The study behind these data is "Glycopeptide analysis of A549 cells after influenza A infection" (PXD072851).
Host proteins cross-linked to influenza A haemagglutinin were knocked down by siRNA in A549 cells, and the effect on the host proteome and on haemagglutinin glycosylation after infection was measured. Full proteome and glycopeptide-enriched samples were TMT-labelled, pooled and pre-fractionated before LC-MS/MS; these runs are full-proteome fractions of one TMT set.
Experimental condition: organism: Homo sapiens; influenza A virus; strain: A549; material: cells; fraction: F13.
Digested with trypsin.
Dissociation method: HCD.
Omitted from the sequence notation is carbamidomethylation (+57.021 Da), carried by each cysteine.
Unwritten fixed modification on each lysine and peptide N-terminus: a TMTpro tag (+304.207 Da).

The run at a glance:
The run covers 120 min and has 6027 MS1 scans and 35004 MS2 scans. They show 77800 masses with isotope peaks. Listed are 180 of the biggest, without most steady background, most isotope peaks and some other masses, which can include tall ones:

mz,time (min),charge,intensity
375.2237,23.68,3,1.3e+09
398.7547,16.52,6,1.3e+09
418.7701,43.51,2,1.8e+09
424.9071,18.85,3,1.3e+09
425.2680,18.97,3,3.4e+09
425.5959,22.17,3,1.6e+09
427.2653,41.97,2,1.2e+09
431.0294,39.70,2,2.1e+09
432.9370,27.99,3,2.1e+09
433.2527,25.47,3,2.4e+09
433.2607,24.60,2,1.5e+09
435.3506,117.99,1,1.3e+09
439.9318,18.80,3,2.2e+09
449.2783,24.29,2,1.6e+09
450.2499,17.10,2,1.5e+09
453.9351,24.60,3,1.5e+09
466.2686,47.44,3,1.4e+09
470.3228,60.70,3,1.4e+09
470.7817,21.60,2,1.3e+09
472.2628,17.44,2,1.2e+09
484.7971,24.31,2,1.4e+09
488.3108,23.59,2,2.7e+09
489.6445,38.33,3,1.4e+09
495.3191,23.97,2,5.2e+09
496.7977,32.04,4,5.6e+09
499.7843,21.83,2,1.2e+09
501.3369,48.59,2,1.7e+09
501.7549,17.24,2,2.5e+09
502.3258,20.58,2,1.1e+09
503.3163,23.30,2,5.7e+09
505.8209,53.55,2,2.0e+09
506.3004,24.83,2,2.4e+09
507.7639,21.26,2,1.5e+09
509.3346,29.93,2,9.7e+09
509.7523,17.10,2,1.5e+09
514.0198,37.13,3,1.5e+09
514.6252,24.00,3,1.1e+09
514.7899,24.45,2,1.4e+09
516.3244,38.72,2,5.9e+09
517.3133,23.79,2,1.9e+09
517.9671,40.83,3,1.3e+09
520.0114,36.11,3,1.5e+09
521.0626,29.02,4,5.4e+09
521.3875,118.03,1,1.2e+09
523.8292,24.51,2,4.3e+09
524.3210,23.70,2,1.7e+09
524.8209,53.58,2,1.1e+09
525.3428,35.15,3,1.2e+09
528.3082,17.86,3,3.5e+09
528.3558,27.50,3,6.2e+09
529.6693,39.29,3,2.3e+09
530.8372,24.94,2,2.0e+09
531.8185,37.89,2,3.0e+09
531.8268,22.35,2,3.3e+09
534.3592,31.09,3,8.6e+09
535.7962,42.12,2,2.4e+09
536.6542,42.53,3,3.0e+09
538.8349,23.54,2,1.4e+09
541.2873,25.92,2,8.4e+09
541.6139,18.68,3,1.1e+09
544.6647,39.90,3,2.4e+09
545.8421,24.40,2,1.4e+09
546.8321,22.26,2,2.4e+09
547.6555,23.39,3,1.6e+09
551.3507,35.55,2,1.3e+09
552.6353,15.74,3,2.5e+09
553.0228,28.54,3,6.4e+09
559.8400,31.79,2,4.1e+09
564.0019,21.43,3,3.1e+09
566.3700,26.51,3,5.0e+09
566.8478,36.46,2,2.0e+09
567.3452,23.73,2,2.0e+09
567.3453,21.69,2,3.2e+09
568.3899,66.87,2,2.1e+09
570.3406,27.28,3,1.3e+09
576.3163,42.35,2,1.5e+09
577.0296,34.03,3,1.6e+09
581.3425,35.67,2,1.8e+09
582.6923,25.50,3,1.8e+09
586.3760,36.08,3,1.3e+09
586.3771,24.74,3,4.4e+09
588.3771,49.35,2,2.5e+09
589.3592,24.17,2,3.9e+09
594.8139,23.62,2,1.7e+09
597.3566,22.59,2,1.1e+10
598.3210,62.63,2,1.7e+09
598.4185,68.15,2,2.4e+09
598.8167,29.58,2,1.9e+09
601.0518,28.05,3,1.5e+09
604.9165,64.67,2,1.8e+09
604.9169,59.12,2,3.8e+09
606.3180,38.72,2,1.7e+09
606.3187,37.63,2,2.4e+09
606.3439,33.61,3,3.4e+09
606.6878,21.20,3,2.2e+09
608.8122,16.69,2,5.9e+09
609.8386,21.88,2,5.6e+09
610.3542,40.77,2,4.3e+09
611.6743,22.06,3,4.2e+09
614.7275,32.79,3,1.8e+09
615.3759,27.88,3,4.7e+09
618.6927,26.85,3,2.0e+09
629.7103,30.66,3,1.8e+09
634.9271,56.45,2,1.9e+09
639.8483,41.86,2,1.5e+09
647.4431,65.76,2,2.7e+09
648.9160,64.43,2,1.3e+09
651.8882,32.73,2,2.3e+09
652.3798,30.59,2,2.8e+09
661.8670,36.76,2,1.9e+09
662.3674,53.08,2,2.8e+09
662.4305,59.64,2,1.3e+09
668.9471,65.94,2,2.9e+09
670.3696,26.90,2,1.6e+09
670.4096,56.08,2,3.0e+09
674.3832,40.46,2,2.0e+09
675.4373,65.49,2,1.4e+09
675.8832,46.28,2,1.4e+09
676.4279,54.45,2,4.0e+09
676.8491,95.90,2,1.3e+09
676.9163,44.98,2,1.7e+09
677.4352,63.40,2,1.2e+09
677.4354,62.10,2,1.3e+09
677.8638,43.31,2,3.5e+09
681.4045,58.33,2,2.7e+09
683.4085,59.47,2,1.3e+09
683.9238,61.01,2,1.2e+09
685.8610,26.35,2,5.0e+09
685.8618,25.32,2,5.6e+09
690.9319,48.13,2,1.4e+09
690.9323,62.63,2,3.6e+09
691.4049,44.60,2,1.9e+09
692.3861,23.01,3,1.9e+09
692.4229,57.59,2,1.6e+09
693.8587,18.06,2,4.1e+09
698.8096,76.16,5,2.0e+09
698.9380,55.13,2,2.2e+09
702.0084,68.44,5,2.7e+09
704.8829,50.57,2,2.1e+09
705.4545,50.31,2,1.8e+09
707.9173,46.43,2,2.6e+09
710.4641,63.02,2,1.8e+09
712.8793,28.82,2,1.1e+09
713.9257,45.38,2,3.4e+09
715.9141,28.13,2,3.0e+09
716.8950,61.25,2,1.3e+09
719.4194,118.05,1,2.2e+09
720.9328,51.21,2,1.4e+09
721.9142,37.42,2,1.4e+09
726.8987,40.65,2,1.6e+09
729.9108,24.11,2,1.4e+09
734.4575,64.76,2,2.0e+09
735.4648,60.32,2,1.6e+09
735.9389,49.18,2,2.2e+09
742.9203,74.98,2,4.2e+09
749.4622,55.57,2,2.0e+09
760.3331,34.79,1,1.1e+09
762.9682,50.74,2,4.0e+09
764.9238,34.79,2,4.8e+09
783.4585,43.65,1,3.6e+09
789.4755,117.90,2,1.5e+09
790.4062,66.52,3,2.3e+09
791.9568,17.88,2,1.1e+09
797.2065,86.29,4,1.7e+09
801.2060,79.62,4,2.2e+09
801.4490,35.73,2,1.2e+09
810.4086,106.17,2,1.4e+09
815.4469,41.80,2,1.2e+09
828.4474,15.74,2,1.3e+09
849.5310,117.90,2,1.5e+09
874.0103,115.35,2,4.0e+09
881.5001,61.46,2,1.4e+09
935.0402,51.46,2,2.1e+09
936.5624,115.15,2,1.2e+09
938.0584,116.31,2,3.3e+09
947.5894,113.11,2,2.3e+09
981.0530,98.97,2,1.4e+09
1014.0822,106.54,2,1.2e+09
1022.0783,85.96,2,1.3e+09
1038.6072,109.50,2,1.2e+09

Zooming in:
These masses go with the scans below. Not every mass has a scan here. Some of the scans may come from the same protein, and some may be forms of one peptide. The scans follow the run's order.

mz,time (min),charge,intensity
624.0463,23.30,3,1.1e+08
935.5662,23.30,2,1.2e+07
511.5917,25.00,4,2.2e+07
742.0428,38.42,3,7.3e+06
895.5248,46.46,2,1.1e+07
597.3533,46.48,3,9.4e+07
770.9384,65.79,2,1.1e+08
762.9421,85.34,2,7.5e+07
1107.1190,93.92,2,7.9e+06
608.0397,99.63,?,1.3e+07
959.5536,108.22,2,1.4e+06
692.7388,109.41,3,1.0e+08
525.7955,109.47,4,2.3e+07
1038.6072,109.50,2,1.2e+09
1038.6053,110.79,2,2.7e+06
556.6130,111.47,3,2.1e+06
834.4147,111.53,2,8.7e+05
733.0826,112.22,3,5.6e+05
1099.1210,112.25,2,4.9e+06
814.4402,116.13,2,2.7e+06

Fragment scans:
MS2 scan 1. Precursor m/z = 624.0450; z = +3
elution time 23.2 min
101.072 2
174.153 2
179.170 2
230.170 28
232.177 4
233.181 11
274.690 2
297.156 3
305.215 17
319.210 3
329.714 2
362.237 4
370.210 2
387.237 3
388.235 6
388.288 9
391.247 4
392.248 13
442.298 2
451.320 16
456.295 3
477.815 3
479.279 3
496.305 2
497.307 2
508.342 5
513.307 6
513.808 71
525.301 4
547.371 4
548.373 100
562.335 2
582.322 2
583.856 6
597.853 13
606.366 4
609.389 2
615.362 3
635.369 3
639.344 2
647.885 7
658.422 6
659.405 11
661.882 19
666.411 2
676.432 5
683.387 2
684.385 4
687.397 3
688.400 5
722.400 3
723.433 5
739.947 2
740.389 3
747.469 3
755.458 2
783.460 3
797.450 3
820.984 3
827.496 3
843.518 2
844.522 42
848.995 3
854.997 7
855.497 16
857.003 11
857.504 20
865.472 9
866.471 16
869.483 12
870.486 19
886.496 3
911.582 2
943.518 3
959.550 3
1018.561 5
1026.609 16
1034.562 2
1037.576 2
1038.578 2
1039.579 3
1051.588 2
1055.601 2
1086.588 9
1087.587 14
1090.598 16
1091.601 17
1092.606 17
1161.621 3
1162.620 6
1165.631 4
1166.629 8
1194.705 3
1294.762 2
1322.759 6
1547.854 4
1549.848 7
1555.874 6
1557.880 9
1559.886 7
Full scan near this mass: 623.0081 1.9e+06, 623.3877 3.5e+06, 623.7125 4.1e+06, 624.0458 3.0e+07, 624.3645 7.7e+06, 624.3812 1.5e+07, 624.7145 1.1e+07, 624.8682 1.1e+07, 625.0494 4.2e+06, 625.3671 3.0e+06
Shortlist:
#1 SSKDPAQPK (99%)
Annotated peaks:
- 451.320: y1
- 548.373: y2
- 274.690: y2²⁺
- 676.432: y3
- 747.469: y4
- 844.522: y5
- 959.550: y6
- 739.947: y8²⁺
- 392.248: b1
- 479.279: b2
- 911.582: b3
- 456.295: b3²⁺
- 1026.609: b4
- 513.808: b4²⁺
- 562.335: b5²⁺
- 1194.705: b6
- 597.853: b6²⁺
- 1322.759: b7
- 661.882: b7²⁺
- 658.422: y3-H2O
- 659.405: y3-NH3
- 827.496: y5-NH3
- 1294.762: a7
- 297.156: internal-PAQ
- 635.369: internal-SKD
- 101.072: imm. Q
- 305.215: whole tag

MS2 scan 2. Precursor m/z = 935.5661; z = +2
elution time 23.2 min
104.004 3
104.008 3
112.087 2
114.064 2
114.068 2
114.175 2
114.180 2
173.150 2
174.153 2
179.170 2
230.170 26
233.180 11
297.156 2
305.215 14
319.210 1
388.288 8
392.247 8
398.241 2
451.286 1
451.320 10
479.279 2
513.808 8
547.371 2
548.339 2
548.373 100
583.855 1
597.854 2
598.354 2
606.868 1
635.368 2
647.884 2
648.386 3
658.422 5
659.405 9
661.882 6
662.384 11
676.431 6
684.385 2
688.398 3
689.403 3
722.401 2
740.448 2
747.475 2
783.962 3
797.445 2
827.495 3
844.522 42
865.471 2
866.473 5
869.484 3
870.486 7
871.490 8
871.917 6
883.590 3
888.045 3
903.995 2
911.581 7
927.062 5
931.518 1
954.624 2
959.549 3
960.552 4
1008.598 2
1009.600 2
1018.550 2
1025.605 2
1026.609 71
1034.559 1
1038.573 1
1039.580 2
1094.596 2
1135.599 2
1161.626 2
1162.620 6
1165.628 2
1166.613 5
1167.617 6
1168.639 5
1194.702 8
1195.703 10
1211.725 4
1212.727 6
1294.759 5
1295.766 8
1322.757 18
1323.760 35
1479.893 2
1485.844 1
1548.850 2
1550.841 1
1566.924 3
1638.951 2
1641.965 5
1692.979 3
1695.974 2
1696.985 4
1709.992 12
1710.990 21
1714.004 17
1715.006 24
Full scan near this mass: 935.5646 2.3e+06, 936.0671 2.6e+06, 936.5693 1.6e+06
Same neutral mass as scan 1, at another charge and at about the same time. Recurring here: scan 1's b7, b7²⁺, y1, y2, y3, y4, y5 and y6.
Shortlist:
#1 SSKDPAQPK (99%)
Annotated peaks:
- 451.320: y1
- 548.373: y2
- 676.431: y3
- 747.475: y4
- 844.522: y5
- 959.549: y6
- 392.247: b1
- 479.279: b2
- 911.581: b3
- 1026.609: b4
- 513.808: b4²⁺
- 1194.702: b6
- 597.854: b6²⁺
- 1322.757: b7
- 661.882: b7²⁺
- 658.422: y3-H2O
- 659.405: y3-NH3
- 827.495: y5-NH3
- 1008.598: b4-H2O
- 451.286: a2
- 883.590: a3
- 1294.759: a7
- 297.156: internal-PAQ
- 548.339: internal-KD
- 635.368: internal-SKD
- 305.215: whole tag
- 598.354: b6²⁺ isotope
- 1009.600: b4-H2O isotope
- 1195.703: b6 isotope

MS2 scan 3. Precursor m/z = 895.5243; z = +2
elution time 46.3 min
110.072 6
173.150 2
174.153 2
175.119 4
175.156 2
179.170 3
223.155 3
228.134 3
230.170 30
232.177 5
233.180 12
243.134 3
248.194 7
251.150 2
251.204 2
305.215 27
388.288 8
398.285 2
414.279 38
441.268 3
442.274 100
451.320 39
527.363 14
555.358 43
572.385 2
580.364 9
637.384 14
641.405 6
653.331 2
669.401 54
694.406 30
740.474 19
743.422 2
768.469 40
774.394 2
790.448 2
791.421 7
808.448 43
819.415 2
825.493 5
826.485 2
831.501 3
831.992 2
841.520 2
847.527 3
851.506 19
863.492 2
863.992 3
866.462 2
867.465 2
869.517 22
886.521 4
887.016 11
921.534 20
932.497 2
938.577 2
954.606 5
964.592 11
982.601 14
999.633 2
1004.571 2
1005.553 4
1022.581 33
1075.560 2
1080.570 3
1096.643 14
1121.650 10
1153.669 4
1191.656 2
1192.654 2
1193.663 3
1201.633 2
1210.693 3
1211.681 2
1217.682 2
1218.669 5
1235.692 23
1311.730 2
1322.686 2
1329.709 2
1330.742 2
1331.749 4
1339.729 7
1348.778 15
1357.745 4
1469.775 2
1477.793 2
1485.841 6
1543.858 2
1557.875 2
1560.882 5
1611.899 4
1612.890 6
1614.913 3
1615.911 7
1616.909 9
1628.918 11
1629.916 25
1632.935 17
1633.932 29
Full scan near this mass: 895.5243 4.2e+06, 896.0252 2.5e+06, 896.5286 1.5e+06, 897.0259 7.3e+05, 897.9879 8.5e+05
Shortlist:
#1 HINVTINGGEK (99%)
Annotated peaks:
- 451.320: y1
- 580.364: y2
- 637.384: y3
- 694.406: y4
- 808.448: y5
- 921.534: y6
- 1022.581: y7
- 1121.650: y8
- 1235.692: y9
- 1348.778: y10
- 442.274: b1
- 555.358: b2
- 669.401: b3
- 768.469: b4
- 869.517: b5
- 982.601: b6
- 1096.643: b7
- 1153.669: b8
- 1210.693: b9
- 1339.729: b10
- 791.421: y5-NH3
- 1004.571: y7-H2O
- 1005.553: y7-NH3
- 1217.682: y9-H2O
- 1218.669: y9-NH3
- 1331.749: y10-NH3
- 851.506: b5-H2O
- 964.592: b6-H2O
- 1193.663: b9-NH3
- 414.279: a1
- 527.363: a2
- 641.405: a3
- 740.474: a4
- 841.520: a5
- 954.606: a6
- 1311.730: a10
- 886.521: p-H2O²⁺
- 887.016: p-NH3²⁺
- 228.134: internal-IN
- 110.072: imm. H
- 305.215: whole tag

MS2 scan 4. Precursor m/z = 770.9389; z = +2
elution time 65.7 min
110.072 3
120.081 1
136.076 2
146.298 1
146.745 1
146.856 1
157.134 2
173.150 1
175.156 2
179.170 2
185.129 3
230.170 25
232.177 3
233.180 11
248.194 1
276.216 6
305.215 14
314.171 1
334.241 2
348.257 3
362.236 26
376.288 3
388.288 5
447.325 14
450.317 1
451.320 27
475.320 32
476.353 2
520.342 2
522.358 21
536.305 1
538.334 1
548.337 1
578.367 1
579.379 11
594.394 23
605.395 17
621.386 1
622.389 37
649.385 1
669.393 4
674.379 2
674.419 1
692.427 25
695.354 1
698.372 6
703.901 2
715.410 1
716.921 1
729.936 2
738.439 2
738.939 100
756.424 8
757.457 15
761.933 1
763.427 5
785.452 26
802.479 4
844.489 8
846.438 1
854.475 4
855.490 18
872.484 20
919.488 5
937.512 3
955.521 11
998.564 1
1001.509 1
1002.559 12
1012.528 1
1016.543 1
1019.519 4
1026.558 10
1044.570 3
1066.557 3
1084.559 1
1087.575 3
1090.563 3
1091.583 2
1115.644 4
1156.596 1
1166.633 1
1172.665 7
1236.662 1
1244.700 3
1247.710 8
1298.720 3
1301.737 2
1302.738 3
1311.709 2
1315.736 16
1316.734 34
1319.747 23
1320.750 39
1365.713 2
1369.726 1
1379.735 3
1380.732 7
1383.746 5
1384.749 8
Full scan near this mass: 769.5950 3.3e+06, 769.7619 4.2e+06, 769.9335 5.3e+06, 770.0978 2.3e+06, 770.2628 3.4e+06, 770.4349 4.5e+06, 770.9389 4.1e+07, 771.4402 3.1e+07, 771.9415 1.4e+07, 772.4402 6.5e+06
Shortlist:
#1 GLFYSM(+15.99)AK (99%)
Annotated peaks:
- 451.320: y1
- 522.358: y2
- 669.393: y3
- 756.424: y4
- 919.488: y5
- 1066.557: y6
- 362.236: b1
- 475.320: b2
- 622.389: b3
- 785.452: b4
- 872.484: b5
- 1019.519: b6
- 1090.563: b7
- 605.395: y3-CH4SO
- 692.427: y4-CH4SO
- 855.490: y5-CH4SO
- 1002.559: y6-CH4SO
- 1115.644: y7-CH4SO
- 854.475: b5-H2O
- 955.521: b6-CH4SO
- 1001.509: b6-H2O
- 1026.558: b7-CH4SO
- 334.241: a1
- 447.325: a2
- 594.394: a3
- 757.457: a4
- 844.489: a5
- 738.939: p-CH4SO²⁺
- 761.933: p-H2O²⁺
- 120.081: imm. F
- 136.076: imm. Y
- 305.215: whole tag

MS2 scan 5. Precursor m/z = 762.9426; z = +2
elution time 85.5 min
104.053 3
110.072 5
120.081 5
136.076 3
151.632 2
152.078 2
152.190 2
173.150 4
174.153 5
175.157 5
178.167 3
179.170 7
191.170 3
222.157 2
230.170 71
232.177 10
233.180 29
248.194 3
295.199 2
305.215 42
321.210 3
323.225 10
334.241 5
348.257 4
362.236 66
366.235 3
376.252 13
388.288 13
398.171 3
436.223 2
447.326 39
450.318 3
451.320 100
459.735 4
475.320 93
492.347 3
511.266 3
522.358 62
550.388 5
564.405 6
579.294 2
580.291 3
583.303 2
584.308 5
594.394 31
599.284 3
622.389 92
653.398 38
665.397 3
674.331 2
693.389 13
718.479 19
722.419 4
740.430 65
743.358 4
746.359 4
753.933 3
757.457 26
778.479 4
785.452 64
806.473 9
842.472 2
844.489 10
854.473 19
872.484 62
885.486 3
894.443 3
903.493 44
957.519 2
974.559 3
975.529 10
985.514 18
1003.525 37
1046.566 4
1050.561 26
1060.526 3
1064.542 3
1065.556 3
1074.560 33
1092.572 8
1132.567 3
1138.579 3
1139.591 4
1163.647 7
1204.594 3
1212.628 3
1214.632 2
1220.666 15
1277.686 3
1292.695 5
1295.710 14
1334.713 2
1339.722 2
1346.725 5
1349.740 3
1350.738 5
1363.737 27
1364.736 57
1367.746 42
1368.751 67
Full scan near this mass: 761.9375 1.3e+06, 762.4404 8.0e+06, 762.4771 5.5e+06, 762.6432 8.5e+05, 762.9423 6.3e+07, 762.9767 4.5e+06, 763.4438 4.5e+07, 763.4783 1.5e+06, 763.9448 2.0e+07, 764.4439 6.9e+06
Against scan 4, this peptide measures about 15.99 Da lighter. The peaks in common include scan 4's b1, b2, b3, b4, b5, y1 and y2. Shifted by that mass: scan 4's b6 to 1003.525, b7 to 1074.560, y3 to 653.398, y4 to 740.430, y5 to 903.493.
Shortlist:
#1 GLFYSMAK (99%)
Annotated peaks:
- 451.320: y1
- 522.358: y2
- 653.398: y3
- 740.430: y4
- 903.493: y5
- 1050.561: y6
- 1163.647: y7
- 362.236: b1
- 475.320: b2
- 622.389: b3
- 785.452: b4
- 872.484: b5
- 1003.525: b6
- 1074.560: b7
- 722.419: y4-H2O
- 885.486: y5-H2O
- 854.473: b5-H2O
- 985.514: b6-H2O
- 334.241: a1
- 447.326: a2
- 594.394: a3
- 757.457: a4
- 844.489: a5
- 975.529: a6
- 1046.566: a7
- 753.933: p-H2O²⁺
- 398.171: internal-FYS
- 104.053: imm. M
- 120.081: imm. F
- 136.076: imm. Y
- 305.215: whole tag

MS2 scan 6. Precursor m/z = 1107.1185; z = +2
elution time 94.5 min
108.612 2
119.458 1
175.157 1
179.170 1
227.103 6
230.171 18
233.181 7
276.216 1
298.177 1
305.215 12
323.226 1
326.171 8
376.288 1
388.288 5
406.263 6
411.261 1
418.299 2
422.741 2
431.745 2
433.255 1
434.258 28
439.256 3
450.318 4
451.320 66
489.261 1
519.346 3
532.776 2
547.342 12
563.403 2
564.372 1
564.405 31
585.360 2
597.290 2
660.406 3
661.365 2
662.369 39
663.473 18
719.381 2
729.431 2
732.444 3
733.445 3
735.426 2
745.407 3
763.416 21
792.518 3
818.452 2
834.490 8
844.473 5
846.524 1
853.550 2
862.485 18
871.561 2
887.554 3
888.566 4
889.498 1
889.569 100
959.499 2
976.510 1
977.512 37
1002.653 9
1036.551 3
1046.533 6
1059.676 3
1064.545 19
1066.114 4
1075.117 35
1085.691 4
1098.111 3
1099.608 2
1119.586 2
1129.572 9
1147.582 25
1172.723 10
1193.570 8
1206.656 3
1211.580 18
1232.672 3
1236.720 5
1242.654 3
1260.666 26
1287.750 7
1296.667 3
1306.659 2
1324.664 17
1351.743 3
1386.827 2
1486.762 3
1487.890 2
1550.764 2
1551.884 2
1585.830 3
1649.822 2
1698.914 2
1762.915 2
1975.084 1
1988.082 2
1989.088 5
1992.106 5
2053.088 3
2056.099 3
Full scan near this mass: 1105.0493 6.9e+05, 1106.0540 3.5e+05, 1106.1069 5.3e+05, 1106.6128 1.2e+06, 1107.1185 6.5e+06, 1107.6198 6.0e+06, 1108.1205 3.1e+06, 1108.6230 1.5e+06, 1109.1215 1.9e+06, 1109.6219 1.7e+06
Shortlist:
#1 ELDTVDSM(+15.99)IPEVIK (99%)
Annotated peaks:
- 451.320: y1
- 564.405: y2
- 663.473: y3
- 792.518: y4
- 889.569: y5
- 1002.653: y6
- 1236.720: y8
- 1351.743: y9
- 434.258: b1
- 547.342: b2
- 662.369: b3
- 763.416: b4
- 862.485: b5
- 977.512: b6
- 1064.545: b7
- 1211.580: b8
- 1324.664: b9
- 1550.764: b11
- 1649.822: b12
- 1762.915: b13
- 871.561: y5-H2O
- 1085.691: y7-CH4SO
- 1172.723: y8-CH4SO
- 1287.750: y9-CH4SO
- 1386.827: y10-CH4SO
- 745.407: b4-H2O
- 844.473: b5-H2O
- 959.499: b6-H2O
- 1046.533: b7-H2O
- 1147.582: b8-CH4SO
- 1193.570: b8-H2O
- 1260.666: b9-CH4SO
- 1306.659: b9-H2O
- 1486.762: b11-CH4SO
- 1585.830: b12-CH4SO
- 1698.914: b13-CH4SO
- 406.263: a1
- 519.346: a2
- 735.426: a4
- 834.490: a5
- 1036.551: a7
- 1296.667: a9
- 1075.117: p-CH4SO²⁺
- 1098.111: p-H2O²⁺
- 227.103: internal-PE
- 326.171: internal-PEV
- 439.256: internal-IPEV
- 305.215: whole tag

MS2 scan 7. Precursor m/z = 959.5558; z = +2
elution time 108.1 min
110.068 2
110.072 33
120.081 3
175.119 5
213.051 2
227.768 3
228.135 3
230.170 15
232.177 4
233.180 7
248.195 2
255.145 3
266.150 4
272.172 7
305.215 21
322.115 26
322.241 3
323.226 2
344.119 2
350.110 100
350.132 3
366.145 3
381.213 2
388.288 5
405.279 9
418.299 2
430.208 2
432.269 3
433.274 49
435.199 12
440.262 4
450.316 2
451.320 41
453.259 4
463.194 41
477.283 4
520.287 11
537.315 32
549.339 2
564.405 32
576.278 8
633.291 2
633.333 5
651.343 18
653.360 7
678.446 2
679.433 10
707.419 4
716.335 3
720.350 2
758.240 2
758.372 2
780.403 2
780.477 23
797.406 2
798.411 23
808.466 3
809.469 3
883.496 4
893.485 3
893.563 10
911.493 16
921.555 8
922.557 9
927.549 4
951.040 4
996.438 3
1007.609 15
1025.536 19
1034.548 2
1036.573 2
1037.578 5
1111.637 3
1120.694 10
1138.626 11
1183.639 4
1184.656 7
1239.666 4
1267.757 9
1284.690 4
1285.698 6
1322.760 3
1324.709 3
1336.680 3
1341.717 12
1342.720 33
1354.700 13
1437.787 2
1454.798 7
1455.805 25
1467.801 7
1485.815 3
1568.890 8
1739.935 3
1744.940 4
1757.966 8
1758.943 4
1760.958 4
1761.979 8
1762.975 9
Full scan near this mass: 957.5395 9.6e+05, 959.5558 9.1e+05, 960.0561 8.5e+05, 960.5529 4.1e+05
Shortlist:
#1 QW(+31.99)FINITDIK (90%)
Annotated peaks:
- 451.320: y1
- 564.405: y2
- 679.433: y3
- 780.477: y4
- 893.563: y5
- 1007.609: y6
- 1120.694: y7
- 1267.757: y8
- 1485.815: y9
- 433.274: b1
- 651.343: b2
- 798.411: b3
- 911.493: b4
- 1025.536: b5
- 1138.626: b6
- 1239.666: b7
- 1354.700: b8
- 1467.801: b9
- 633.333: b2-H2O
- 780.403: b3-H2O
- 893.485: b4-H2O
- 1336.680: b8-H2O
- 405.279: a1
- 883.496: a4
- 951.040: p-NH3²⁺
- 120.081: imm. F
- 305.215: whole tag

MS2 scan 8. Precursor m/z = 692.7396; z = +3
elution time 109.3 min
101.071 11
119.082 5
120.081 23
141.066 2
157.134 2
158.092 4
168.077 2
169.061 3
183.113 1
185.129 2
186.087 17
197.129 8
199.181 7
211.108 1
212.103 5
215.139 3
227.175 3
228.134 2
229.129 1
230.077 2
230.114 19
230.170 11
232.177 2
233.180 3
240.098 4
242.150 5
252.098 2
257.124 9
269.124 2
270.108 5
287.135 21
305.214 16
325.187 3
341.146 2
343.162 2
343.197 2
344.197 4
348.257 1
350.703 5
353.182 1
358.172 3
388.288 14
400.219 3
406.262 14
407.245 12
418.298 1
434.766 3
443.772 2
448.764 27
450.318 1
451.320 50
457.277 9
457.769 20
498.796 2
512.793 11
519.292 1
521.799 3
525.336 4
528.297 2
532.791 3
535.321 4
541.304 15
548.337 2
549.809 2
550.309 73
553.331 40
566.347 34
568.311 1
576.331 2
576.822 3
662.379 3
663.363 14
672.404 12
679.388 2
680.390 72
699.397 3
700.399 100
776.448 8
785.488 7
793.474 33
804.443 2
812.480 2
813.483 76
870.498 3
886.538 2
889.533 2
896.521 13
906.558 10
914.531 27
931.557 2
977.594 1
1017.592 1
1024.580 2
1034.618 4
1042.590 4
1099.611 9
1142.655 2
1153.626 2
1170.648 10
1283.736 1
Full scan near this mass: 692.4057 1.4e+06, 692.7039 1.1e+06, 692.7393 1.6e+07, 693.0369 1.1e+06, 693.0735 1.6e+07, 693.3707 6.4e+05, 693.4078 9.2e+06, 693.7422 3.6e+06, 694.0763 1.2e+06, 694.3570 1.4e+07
Shortlist:
#1 TFFLTQGALLNDK (75%)
#2 TFFLTQGALINDK (20%)
Mass alone cannot separate the I and L versions.
Annotated peaks for the leading candidate:
- 451.320: y1
- 566.347: y2
- 680.390: y3
- 793.474: y4
- 906.558: y5
- 977.594: y6
- 1034.618: y7
- 406.262: b1
- 553.331: b2
- 700.399: b3
- 813.483: b4
- 914.531: b5
- 1042.590: b6
- 1099.611: b7
- 1170.648: b8
- 1283.736: b9
- 548.337: y2-H2O
- 662.379: y3-H2O
- 663.363: y3-NH3
- 776.448: y4-NH3
- 889.533: y5-NH3
- 1017.592: y7-NH3
- 535.321: b2-H2O
- 896.521: b5-H2O
- 1024.580: b6-H2O
- 1153.626: b8-NH3
- 525.336: a2
- 672.404: a3
- 785.488: a4
- 886.538: a5
- 1142.655: a8
- 157.134: internal-AL-CO
- 158.092: internal-QG-CO
- 185.129: internal-AL
- 186.087: internal-QG
- 197.129: internal-LT-H2O
- 199.181: internal-LL-CO
- 212.103: internal-TQ-H2O
- 215.139: internal-LT
- 227.175: internal-LL
- 228.134: internal-LN
- 230.077: internal-ND
- 230.114: internal-TQ
- 242.150: internal-GAL
- 257.124: internal-QGA
- 269.124: internal-TQG-H2O
- 287.135: internal-TQG
- 325.187: internal-LTQ-H2O
- 343.162: internal-LND
- 343.197: internal-LTQ
- 358.172: internal-TQGA
- 400.219: internal-LTQG
- 101.071: imm. Q
- 120.081: imm. F
- 305.214: whole tag

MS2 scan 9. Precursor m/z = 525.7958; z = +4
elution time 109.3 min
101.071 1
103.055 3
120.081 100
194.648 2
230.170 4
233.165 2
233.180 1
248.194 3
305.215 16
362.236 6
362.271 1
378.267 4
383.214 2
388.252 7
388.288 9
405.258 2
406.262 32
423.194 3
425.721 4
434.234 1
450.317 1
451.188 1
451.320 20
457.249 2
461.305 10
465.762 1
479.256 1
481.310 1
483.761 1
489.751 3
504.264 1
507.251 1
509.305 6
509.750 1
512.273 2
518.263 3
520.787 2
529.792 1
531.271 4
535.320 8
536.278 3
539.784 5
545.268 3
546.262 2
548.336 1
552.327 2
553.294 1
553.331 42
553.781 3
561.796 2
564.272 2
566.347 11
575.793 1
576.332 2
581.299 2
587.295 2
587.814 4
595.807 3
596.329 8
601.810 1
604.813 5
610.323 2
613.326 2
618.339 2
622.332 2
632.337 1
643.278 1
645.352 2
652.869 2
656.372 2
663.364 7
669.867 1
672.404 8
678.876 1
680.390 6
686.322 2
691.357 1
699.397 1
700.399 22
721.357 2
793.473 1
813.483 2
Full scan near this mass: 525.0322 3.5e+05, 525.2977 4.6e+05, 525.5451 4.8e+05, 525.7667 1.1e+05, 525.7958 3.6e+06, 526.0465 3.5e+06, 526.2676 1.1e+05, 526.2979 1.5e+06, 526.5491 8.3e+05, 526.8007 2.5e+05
Shortlist: no peptide assigned

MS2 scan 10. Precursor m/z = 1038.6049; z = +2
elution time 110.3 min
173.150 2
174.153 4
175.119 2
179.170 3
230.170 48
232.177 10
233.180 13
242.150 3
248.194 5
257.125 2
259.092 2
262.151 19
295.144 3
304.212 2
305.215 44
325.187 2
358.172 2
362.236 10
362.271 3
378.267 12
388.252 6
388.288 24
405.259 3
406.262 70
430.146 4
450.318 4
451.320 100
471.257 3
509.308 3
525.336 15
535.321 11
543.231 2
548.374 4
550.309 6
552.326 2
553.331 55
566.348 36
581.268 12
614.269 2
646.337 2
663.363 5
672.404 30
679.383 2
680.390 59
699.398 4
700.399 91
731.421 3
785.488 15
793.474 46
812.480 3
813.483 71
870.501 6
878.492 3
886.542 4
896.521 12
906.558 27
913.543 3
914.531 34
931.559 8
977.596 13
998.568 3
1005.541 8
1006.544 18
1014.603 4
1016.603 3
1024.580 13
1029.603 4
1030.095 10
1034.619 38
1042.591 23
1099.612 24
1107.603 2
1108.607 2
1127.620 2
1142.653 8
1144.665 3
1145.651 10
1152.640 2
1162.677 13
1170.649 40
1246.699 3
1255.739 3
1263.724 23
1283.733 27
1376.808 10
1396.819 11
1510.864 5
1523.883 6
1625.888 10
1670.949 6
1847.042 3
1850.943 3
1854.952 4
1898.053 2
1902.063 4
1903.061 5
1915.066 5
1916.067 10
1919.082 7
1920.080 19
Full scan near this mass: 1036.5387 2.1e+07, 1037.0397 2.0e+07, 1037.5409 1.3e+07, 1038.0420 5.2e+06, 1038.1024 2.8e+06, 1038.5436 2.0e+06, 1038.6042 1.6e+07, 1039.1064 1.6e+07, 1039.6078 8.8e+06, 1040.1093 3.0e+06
Shortlist:
#1 TFFLTQGALLNDK (75%)
#2 TFFLTQGALINDK (20%)
Mass alone cannot separate the I and L versions.
Annotated peaks for the leading candidate:
- 451.320: y1
- 566.348: y2
- 680.390: y3
- 793.474: y4
- 906.558: y5
- 977.596: y6
- 1034.619: y7
- 1162.677: y8
- 1263.724: y9
- 1376.808: y10
- 1523.883: y11
- 1670.949: y12
- 406.262: b1
- 553.331: b2
- 700.399: b3
- 813.483: b4
- 914.531: b5
- 1042.591: b6
- 1099.612: b7
- 1170.649: b8
- 1283.733: b9
- 1396.819: b10
- 1510.864: b11
- 1625.888: b12
- 663.363: y3-NH3
- 1016.603: y7-H2O
- 1144.665: y8-H2O
- 1145.651: y8-NH3
- 1246.699: y9-NH3
- 535.321: b2-H2O
- 896.521: b5-H2O
- 1024.580: b6-H2O
- 1152.640: b8-H2O
- 378.267: a1
- 525.336: a2
- 672.404: a3
- 785.488: a4
- 886.542: a5
- 1142.653: a8
- 1255.739: a9
- 1029.603: p-H2O²⁺
- 1030.095: p-NH3²⁺
- 242.150: internal-GAL
- 257.125: internal-QGA
- 295.144: internal-FF
- 358.172: internal-TQGA
- 305.215: whole tag

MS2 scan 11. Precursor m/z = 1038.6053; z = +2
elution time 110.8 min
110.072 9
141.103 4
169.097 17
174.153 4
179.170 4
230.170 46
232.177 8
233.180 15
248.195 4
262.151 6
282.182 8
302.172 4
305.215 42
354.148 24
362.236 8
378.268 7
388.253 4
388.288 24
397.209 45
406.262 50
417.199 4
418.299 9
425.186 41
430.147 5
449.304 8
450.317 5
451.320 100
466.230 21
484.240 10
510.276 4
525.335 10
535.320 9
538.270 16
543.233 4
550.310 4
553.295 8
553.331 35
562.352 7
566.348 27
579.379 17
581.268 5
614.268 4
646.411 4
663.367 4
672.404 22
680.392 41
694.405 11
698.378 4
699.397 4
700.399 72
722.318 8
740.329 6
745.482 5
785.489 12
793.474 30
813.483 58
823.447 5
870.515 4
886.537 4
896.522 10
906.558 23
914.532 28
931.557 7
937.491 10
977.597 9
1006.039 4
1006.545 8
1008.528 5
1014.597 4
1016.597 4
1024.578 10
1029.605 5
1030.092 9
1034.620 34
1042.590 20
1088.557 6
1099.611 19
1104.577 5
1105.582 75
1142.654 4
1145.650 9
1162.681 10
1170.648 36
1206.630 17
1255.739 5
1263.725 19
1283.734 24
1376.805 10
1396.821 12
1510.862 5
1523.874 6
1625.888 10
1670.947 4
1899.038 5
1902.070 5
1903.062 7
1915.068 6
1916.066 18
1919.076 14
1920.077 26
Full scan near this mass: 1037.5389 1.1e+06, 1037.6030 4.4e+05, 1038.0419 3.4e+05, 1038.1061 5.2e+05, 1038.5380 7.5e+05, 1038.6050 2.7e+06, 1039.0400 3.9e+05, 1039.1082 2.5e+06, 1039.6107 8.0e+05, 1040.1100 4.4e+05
Shortlist:
#1 TFFLTQGALLNDK (75%)
#2 TFFLTQGALINDK (20%)
Mass alone cannot separate the I and L versions.
Annotated peaks for the leading candidate:
- 451.320: y1
- 566.348: y2
- 680.392: y3
- 793.474: y4
- 906.558: y5
- 977.597: y6
- 1034.620: y7
- 1162.681: y8
- 1263.725: y9
- 1376.805: y10
- 1523.874: y11
- 1670.947: y12
- 406.262: b1
- 553.331: b2
- 700.399: b3
- 813.483: b4
- 914.532: b5
- 1042.590: b6
- 1099.611: b7
- 1170.648: b8
- 1283.734: b9
- 1396.821: b10
- 1510.862: b11
- 1625.888: b12
- 663.367: y3-NH3
- 1145.650: y8-NH3
- 535.320: b2-H2O
- 896.522: b5-H2O
- 1024.578: b6-H2O
- 378.268: a1
- 525.335: a2
- 672.404: a3
- 785.489: a4
- 886.537: a5
- 1014.597: a6
- 1142.654: a8
- 1255.739: a9
- 1029.605: p-H2O²⁺
- 1030.092: p-NH3²⁺
- 305.215: whole tag

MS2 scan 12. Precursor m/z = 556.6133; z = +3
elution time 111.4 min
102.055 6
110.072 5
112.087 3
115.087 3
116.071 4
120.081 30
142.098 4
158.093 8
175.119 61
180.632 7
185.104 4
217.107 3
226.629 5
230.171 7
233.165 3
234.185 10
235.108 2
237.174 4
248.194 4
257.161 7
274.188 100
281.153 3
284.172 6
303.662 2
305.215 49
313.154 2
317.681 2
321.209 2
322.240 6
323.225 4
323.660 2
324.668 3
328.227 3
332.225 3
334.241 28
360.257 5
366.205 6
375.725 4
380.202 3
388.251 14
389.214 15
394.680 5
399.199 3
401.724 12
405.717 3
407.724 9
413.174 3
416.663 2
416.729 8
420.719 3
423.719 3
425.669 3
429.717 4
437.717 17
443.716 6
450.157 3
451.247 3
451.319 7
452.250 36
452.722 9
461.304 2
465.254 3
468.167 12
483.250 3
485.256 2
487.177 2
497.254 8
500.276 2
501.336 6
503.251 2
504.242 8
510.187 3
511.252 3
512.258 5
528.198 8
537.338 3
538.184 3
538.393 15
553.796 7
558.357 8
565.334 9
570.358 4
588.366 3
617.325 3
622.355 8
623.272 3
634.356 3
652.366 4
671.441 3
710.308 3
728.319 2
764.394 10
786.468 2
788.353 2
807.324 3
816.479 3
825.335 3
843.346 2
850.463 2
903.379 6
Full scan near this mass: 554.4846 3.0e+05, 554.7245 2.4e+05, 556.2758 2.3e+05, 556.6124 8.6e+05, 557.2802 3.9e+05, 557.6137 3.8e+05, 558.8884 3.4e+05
Shortlist:
#1 M(+15.99)LSLDFLDDVR with an aluminium ion in place of three protons (+23.958 Da); the site is not settled (90%)
Annotated peaks:
- 175.119: y1
- 274.188: y2
- 389.214: y3
- 528.198: y4
- 788.353: y6
- 394.680: y6²⁺
- 903.379: y7
- 452.250: b1
- 565.334: b2
- 652.366: b3
- 158.093: y1-NH3
- 257.161: y2-NH3
- 510.187: y4-H2O
- 623.272: y5-H2O
- 501.336: b2-CH4SO
- 588.366: b3-CH4SO
- 634.356: b3-H2O
- 816.479: b5-CH4SO
- 537.338: a2
- 112.087: imm. R-NH3
- 120.081: imm. F
- 305.215: whole tag

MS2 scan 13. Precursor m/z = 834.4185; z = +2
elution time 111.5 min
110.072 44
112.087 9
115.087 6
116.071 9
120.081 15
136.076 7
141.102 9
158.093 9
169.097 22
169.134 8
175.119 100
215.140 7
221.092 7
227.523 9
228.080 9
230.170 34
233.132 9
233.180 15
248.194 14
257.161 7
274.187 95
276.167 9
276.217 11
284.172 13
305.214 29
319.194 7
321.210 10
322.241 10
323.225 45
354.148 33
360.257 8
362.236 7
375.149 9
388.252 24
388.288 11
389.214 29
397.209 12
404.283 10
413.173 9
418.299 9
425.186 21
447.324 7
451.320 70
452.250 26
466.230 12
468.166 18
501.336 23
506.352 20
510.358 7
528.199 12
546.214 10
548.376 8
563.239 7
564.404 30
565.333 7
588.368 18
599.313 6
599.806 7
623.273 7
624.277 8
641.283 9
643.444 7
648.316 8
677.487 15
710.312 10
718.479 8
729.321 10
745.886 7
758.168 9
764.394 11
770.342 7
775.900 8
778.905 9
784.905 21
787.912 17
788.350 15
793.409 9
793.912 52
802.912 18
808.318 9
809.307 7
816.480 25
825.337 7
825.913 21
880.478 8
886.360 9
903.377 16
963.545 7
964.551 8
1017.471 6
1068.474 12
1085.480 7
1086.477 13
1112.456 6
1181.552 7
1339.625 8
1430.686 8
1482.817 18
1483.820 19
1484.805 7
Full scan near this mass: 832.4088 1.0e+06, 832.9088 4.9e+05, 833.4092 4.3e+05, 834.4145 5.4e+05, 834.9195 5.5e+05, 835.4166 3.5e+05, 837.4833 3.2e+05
The same neutral mass as scan 12, at another charge and at about the same time. Shared peaks include that scan's b1, b2, y1, y2, y3, y4, y6 and y7.
Shortlist:
#1 M(+15.99)LSLDFLDDVR with an aluminium ion in place of three protons (+23.958 Da) (unlocalised) (90%)
Annotated peaks:
- 175.119: y1
- 274.187: y2
- 389.214: y3
- 528.199: y4
- 641.283: y5
- 788.350: y6
- 903.377: y7
- 452.250: b1
- 565.333: b2
- 880.478: b5
- 158.093: y1-NH3
- 257.161: y2-NH3
- 623.273: y5-H2O
- 770.342: y6-H2O
- 886.360: y7-NH3
- 1085.480: y9-H2O
- 1086.477: y9-NH3
- 501.336: b2-CH4SO
- 588.368: b3-CH4SO
- 816.480: b5-CH4SO
- 963.545: b6-CH4SO
- 112.087: imm. R-NH3
- 120.081: imm. F
- 305.214: whole tag
- 964.551: b6-CH4SO isotope

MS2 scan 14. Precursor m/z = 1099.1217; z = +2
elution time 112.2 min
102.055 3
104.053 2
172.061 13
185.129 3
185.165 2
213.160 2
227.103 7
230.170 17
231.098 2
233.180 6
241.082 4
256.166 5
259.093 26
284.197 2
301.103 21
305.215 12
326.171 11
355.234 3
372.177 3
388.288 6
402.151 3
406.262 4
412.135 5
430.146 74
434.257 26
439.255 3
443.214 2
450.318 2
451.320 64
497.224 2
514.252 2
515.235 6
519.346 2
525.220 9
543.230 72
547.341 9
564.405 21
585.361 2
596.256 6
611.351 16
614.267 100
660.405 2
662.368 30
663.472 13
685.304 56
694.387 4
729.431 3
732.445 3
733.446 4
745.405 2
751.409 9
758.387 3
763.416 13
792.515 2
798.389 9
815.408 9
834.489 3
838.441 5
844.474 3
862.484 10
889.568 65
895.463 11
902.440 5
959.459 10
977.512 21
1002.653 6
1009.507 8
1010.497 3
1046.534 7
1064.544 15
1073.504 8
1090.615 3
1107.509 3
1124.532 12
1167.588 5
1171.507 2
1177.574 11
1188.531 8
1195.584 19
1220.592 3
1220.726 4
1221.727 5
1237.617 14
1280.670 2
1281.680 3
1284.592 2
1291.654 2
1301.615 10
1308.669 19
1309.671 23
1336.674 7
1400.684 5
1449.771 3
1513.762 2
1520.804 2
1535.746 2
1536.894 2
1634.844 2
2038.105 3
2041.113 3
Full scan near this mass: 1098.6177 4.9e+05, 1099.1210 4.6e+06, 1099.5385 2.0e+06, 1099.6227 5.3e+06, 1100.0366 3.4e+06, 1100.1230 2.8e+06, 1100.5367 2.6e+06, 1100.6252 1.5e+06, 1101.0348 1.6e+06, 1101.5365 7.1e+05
Relative to scan 6, the neutral mass is about 15.99 Da lighter. Recurring here: scan 6's b6, b7, y1, y2, y3, y4, y5 and y6. Moved by the same mass: scan 6's b8 to 1195.584, b9 to 1308.669, y8 to 1220.726.
Shortlist:
#1 ELDTVDSMIPEVIK (99%)
Annotated peaks:
- 451.320: y1
- 564.405: y2
- 663.472: y3
- 792.515: y4
- 889.568: y5
- 1002.653: y6
- 1220.726: y8
- 434.257: b1
- 547.341: b2
- 662.368: b3
- 763.416: b4
- 862.484: b5
- 977.512: b6
- 1064.544: b7
- 1195.584: b8
- 1308.669: b9
- 745.405: b4-H2O
- 844.474: b5-H2O
- 1046.534: b7-H2O
- 1177.574: b8-H2O
- 406.262: a1
- 519.346: a2
- 834.489: a5
- 1167.588: a8
- 1280.670: a9
- 1090.615: p-NH3²⁺
- 326.171: internal-PEV
- 439.255: internal-IPEV
- 102.055: imm. E
- 104.053: imm. M
- 305.215: whole tag
- 1221.727: y8 isotope
- 1281.680: a9 isotope
- 1309.671: b9 isotope

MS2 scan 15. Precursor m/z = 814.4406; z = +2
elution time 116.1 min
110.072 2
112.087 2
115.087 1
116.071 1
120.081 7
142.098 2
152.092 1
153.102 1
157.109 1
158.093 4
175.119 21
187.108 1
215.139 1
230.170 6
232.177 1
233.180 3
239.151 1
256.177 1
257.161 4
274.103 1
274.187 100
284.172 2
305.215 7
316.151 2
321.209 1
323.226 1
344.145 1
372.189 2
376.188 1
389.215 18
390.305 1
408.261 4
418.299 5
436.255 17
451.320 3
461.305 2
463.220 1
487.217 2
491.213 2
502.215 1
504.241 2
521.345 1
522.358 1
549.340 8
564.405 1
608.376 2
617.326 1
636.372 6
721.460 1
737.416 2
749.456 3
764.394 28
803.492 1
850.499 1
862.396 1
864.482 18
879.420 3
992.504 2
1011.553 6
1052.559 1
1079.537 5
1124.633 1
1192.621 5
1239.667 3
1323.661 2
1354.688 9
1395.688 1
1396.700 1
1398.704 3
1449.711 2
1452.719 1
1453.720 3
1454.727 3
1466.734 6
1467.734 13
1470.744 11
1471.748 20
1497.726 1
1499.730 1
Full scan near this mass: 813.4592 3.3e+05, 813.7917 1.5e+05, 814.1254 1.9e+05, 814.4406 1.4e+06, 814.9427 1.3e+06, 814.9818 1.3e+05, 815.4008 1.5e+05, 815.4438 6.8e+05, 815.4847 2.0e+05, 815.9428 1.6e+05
Compared with scan 12, this peptide measures about 39.95 Da lighter. Shared peaks include that scan's y1, y2 and y3.
Shortlist:
#1 MLSLDFLDDVR (99%)
Annotated peaks:
- 175.119: y1
- 274.187: y2
- 389.215: y3
- 504.241: y4
- 617.326: y5
- 764.394: y6
- 879.420: y7
- 992.504: y8
- 1079.537: y9
- 1192.621: y10
- 436.255: b1
- 549.340: b2
- 636.372: b3
- 749.456: b4
- 864.482: b5
- 1011.553: b6
- 1124.633: b7
- 1239.667: b8
- 1354.688: b9
- 157.109: y1-H2O
- 158.093: y1-NH3
- 256.177: y2-H2O
- 257.161: y2-NH3
- 372.189: y3-NH3
- 487.217: y4-NH3
- 862.396: y7-NH3
- 408.261: a1
- 521.345: a2
- 608.376: a3
- 721.460: a4
- 316.151: internal-SLD
- 344.145: internal-LDD
- 376.188: internal-LDF
- 463.220: internal-SLDF
- 491.213: internal-DFLD
- 112.087: imm. R-NH3
- 120.081: imm. F
- 305.215: whole tag

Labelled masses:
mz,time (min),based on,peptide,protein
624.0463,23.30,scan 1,SSKDPAQPK,ABCC1
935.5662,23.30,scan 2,SSKDPAQPK,ABCC1
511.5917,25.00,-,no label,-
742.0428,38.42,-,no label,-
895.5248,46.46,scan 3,HINVTINGGEK,ABCC1
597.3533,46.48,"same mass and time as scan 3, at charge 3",HINVTINGGEK,ABCC1
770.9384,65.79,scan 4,GLFYSM(+15.99)AK,ABCC1
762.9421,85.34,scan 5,GLFYSMAK,ABCC1
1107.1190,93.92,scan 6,ELDTVDSM(+15.99)IPEVIK,ABCC1
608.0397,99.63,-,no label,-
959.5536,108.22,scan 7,QW(+31.99)FINITDIK,IARS2
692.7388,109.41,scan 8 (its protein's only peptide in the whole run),TFFLTQGALLNDK (I or L uncertain),Neuraminidase (A0A8E4D537) (rests on one peptide)
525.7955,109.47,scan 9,no label,-
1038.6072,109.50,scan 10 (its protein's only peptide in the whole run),TFFLTQGALLNDK (I or L uncertain),Neuraminidase (A0A8E4D537) (rests on one peptide)
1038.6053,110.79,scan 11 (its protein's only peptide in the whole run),TFFLTQGALLNDK (I or L uncertain),Neuraminidase (A0A8E4D537) (rests on one peptide)
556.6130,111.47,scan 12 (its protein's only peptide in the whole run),M(+15.99)LSLDFLDDVR + an aluminium ion in place of three protons (+23.958 Da) (site open),SEC11A (rests on one peptide)
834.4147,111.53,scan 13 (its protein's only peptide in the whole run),M(+15.99)LSLDFLDDVR with an aluminium ion in place of three protons (+23.958 Da) (unlocalised),SEC11A (rests on one peptide)
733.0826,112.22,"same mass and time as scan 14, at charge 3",ELDTVDSMIPEVIK,ABCC1
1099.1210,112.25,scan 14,ELDTVDSMIPEVIK,ABCC1
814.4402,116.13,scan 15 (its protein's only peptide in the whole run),MLSLDFLDDVR,SEC11A (rests on one peptide)

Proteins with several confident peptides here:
- Scans 1, 2, 3, 4, 5, 6 and 14: 4 peptides of Multidrug resistance-associated protein 1 (ABCC1, P33527). These scans cover residues 278-286, 1079-1092, 1312-1322 and 1519-1526 of its 1531 residues.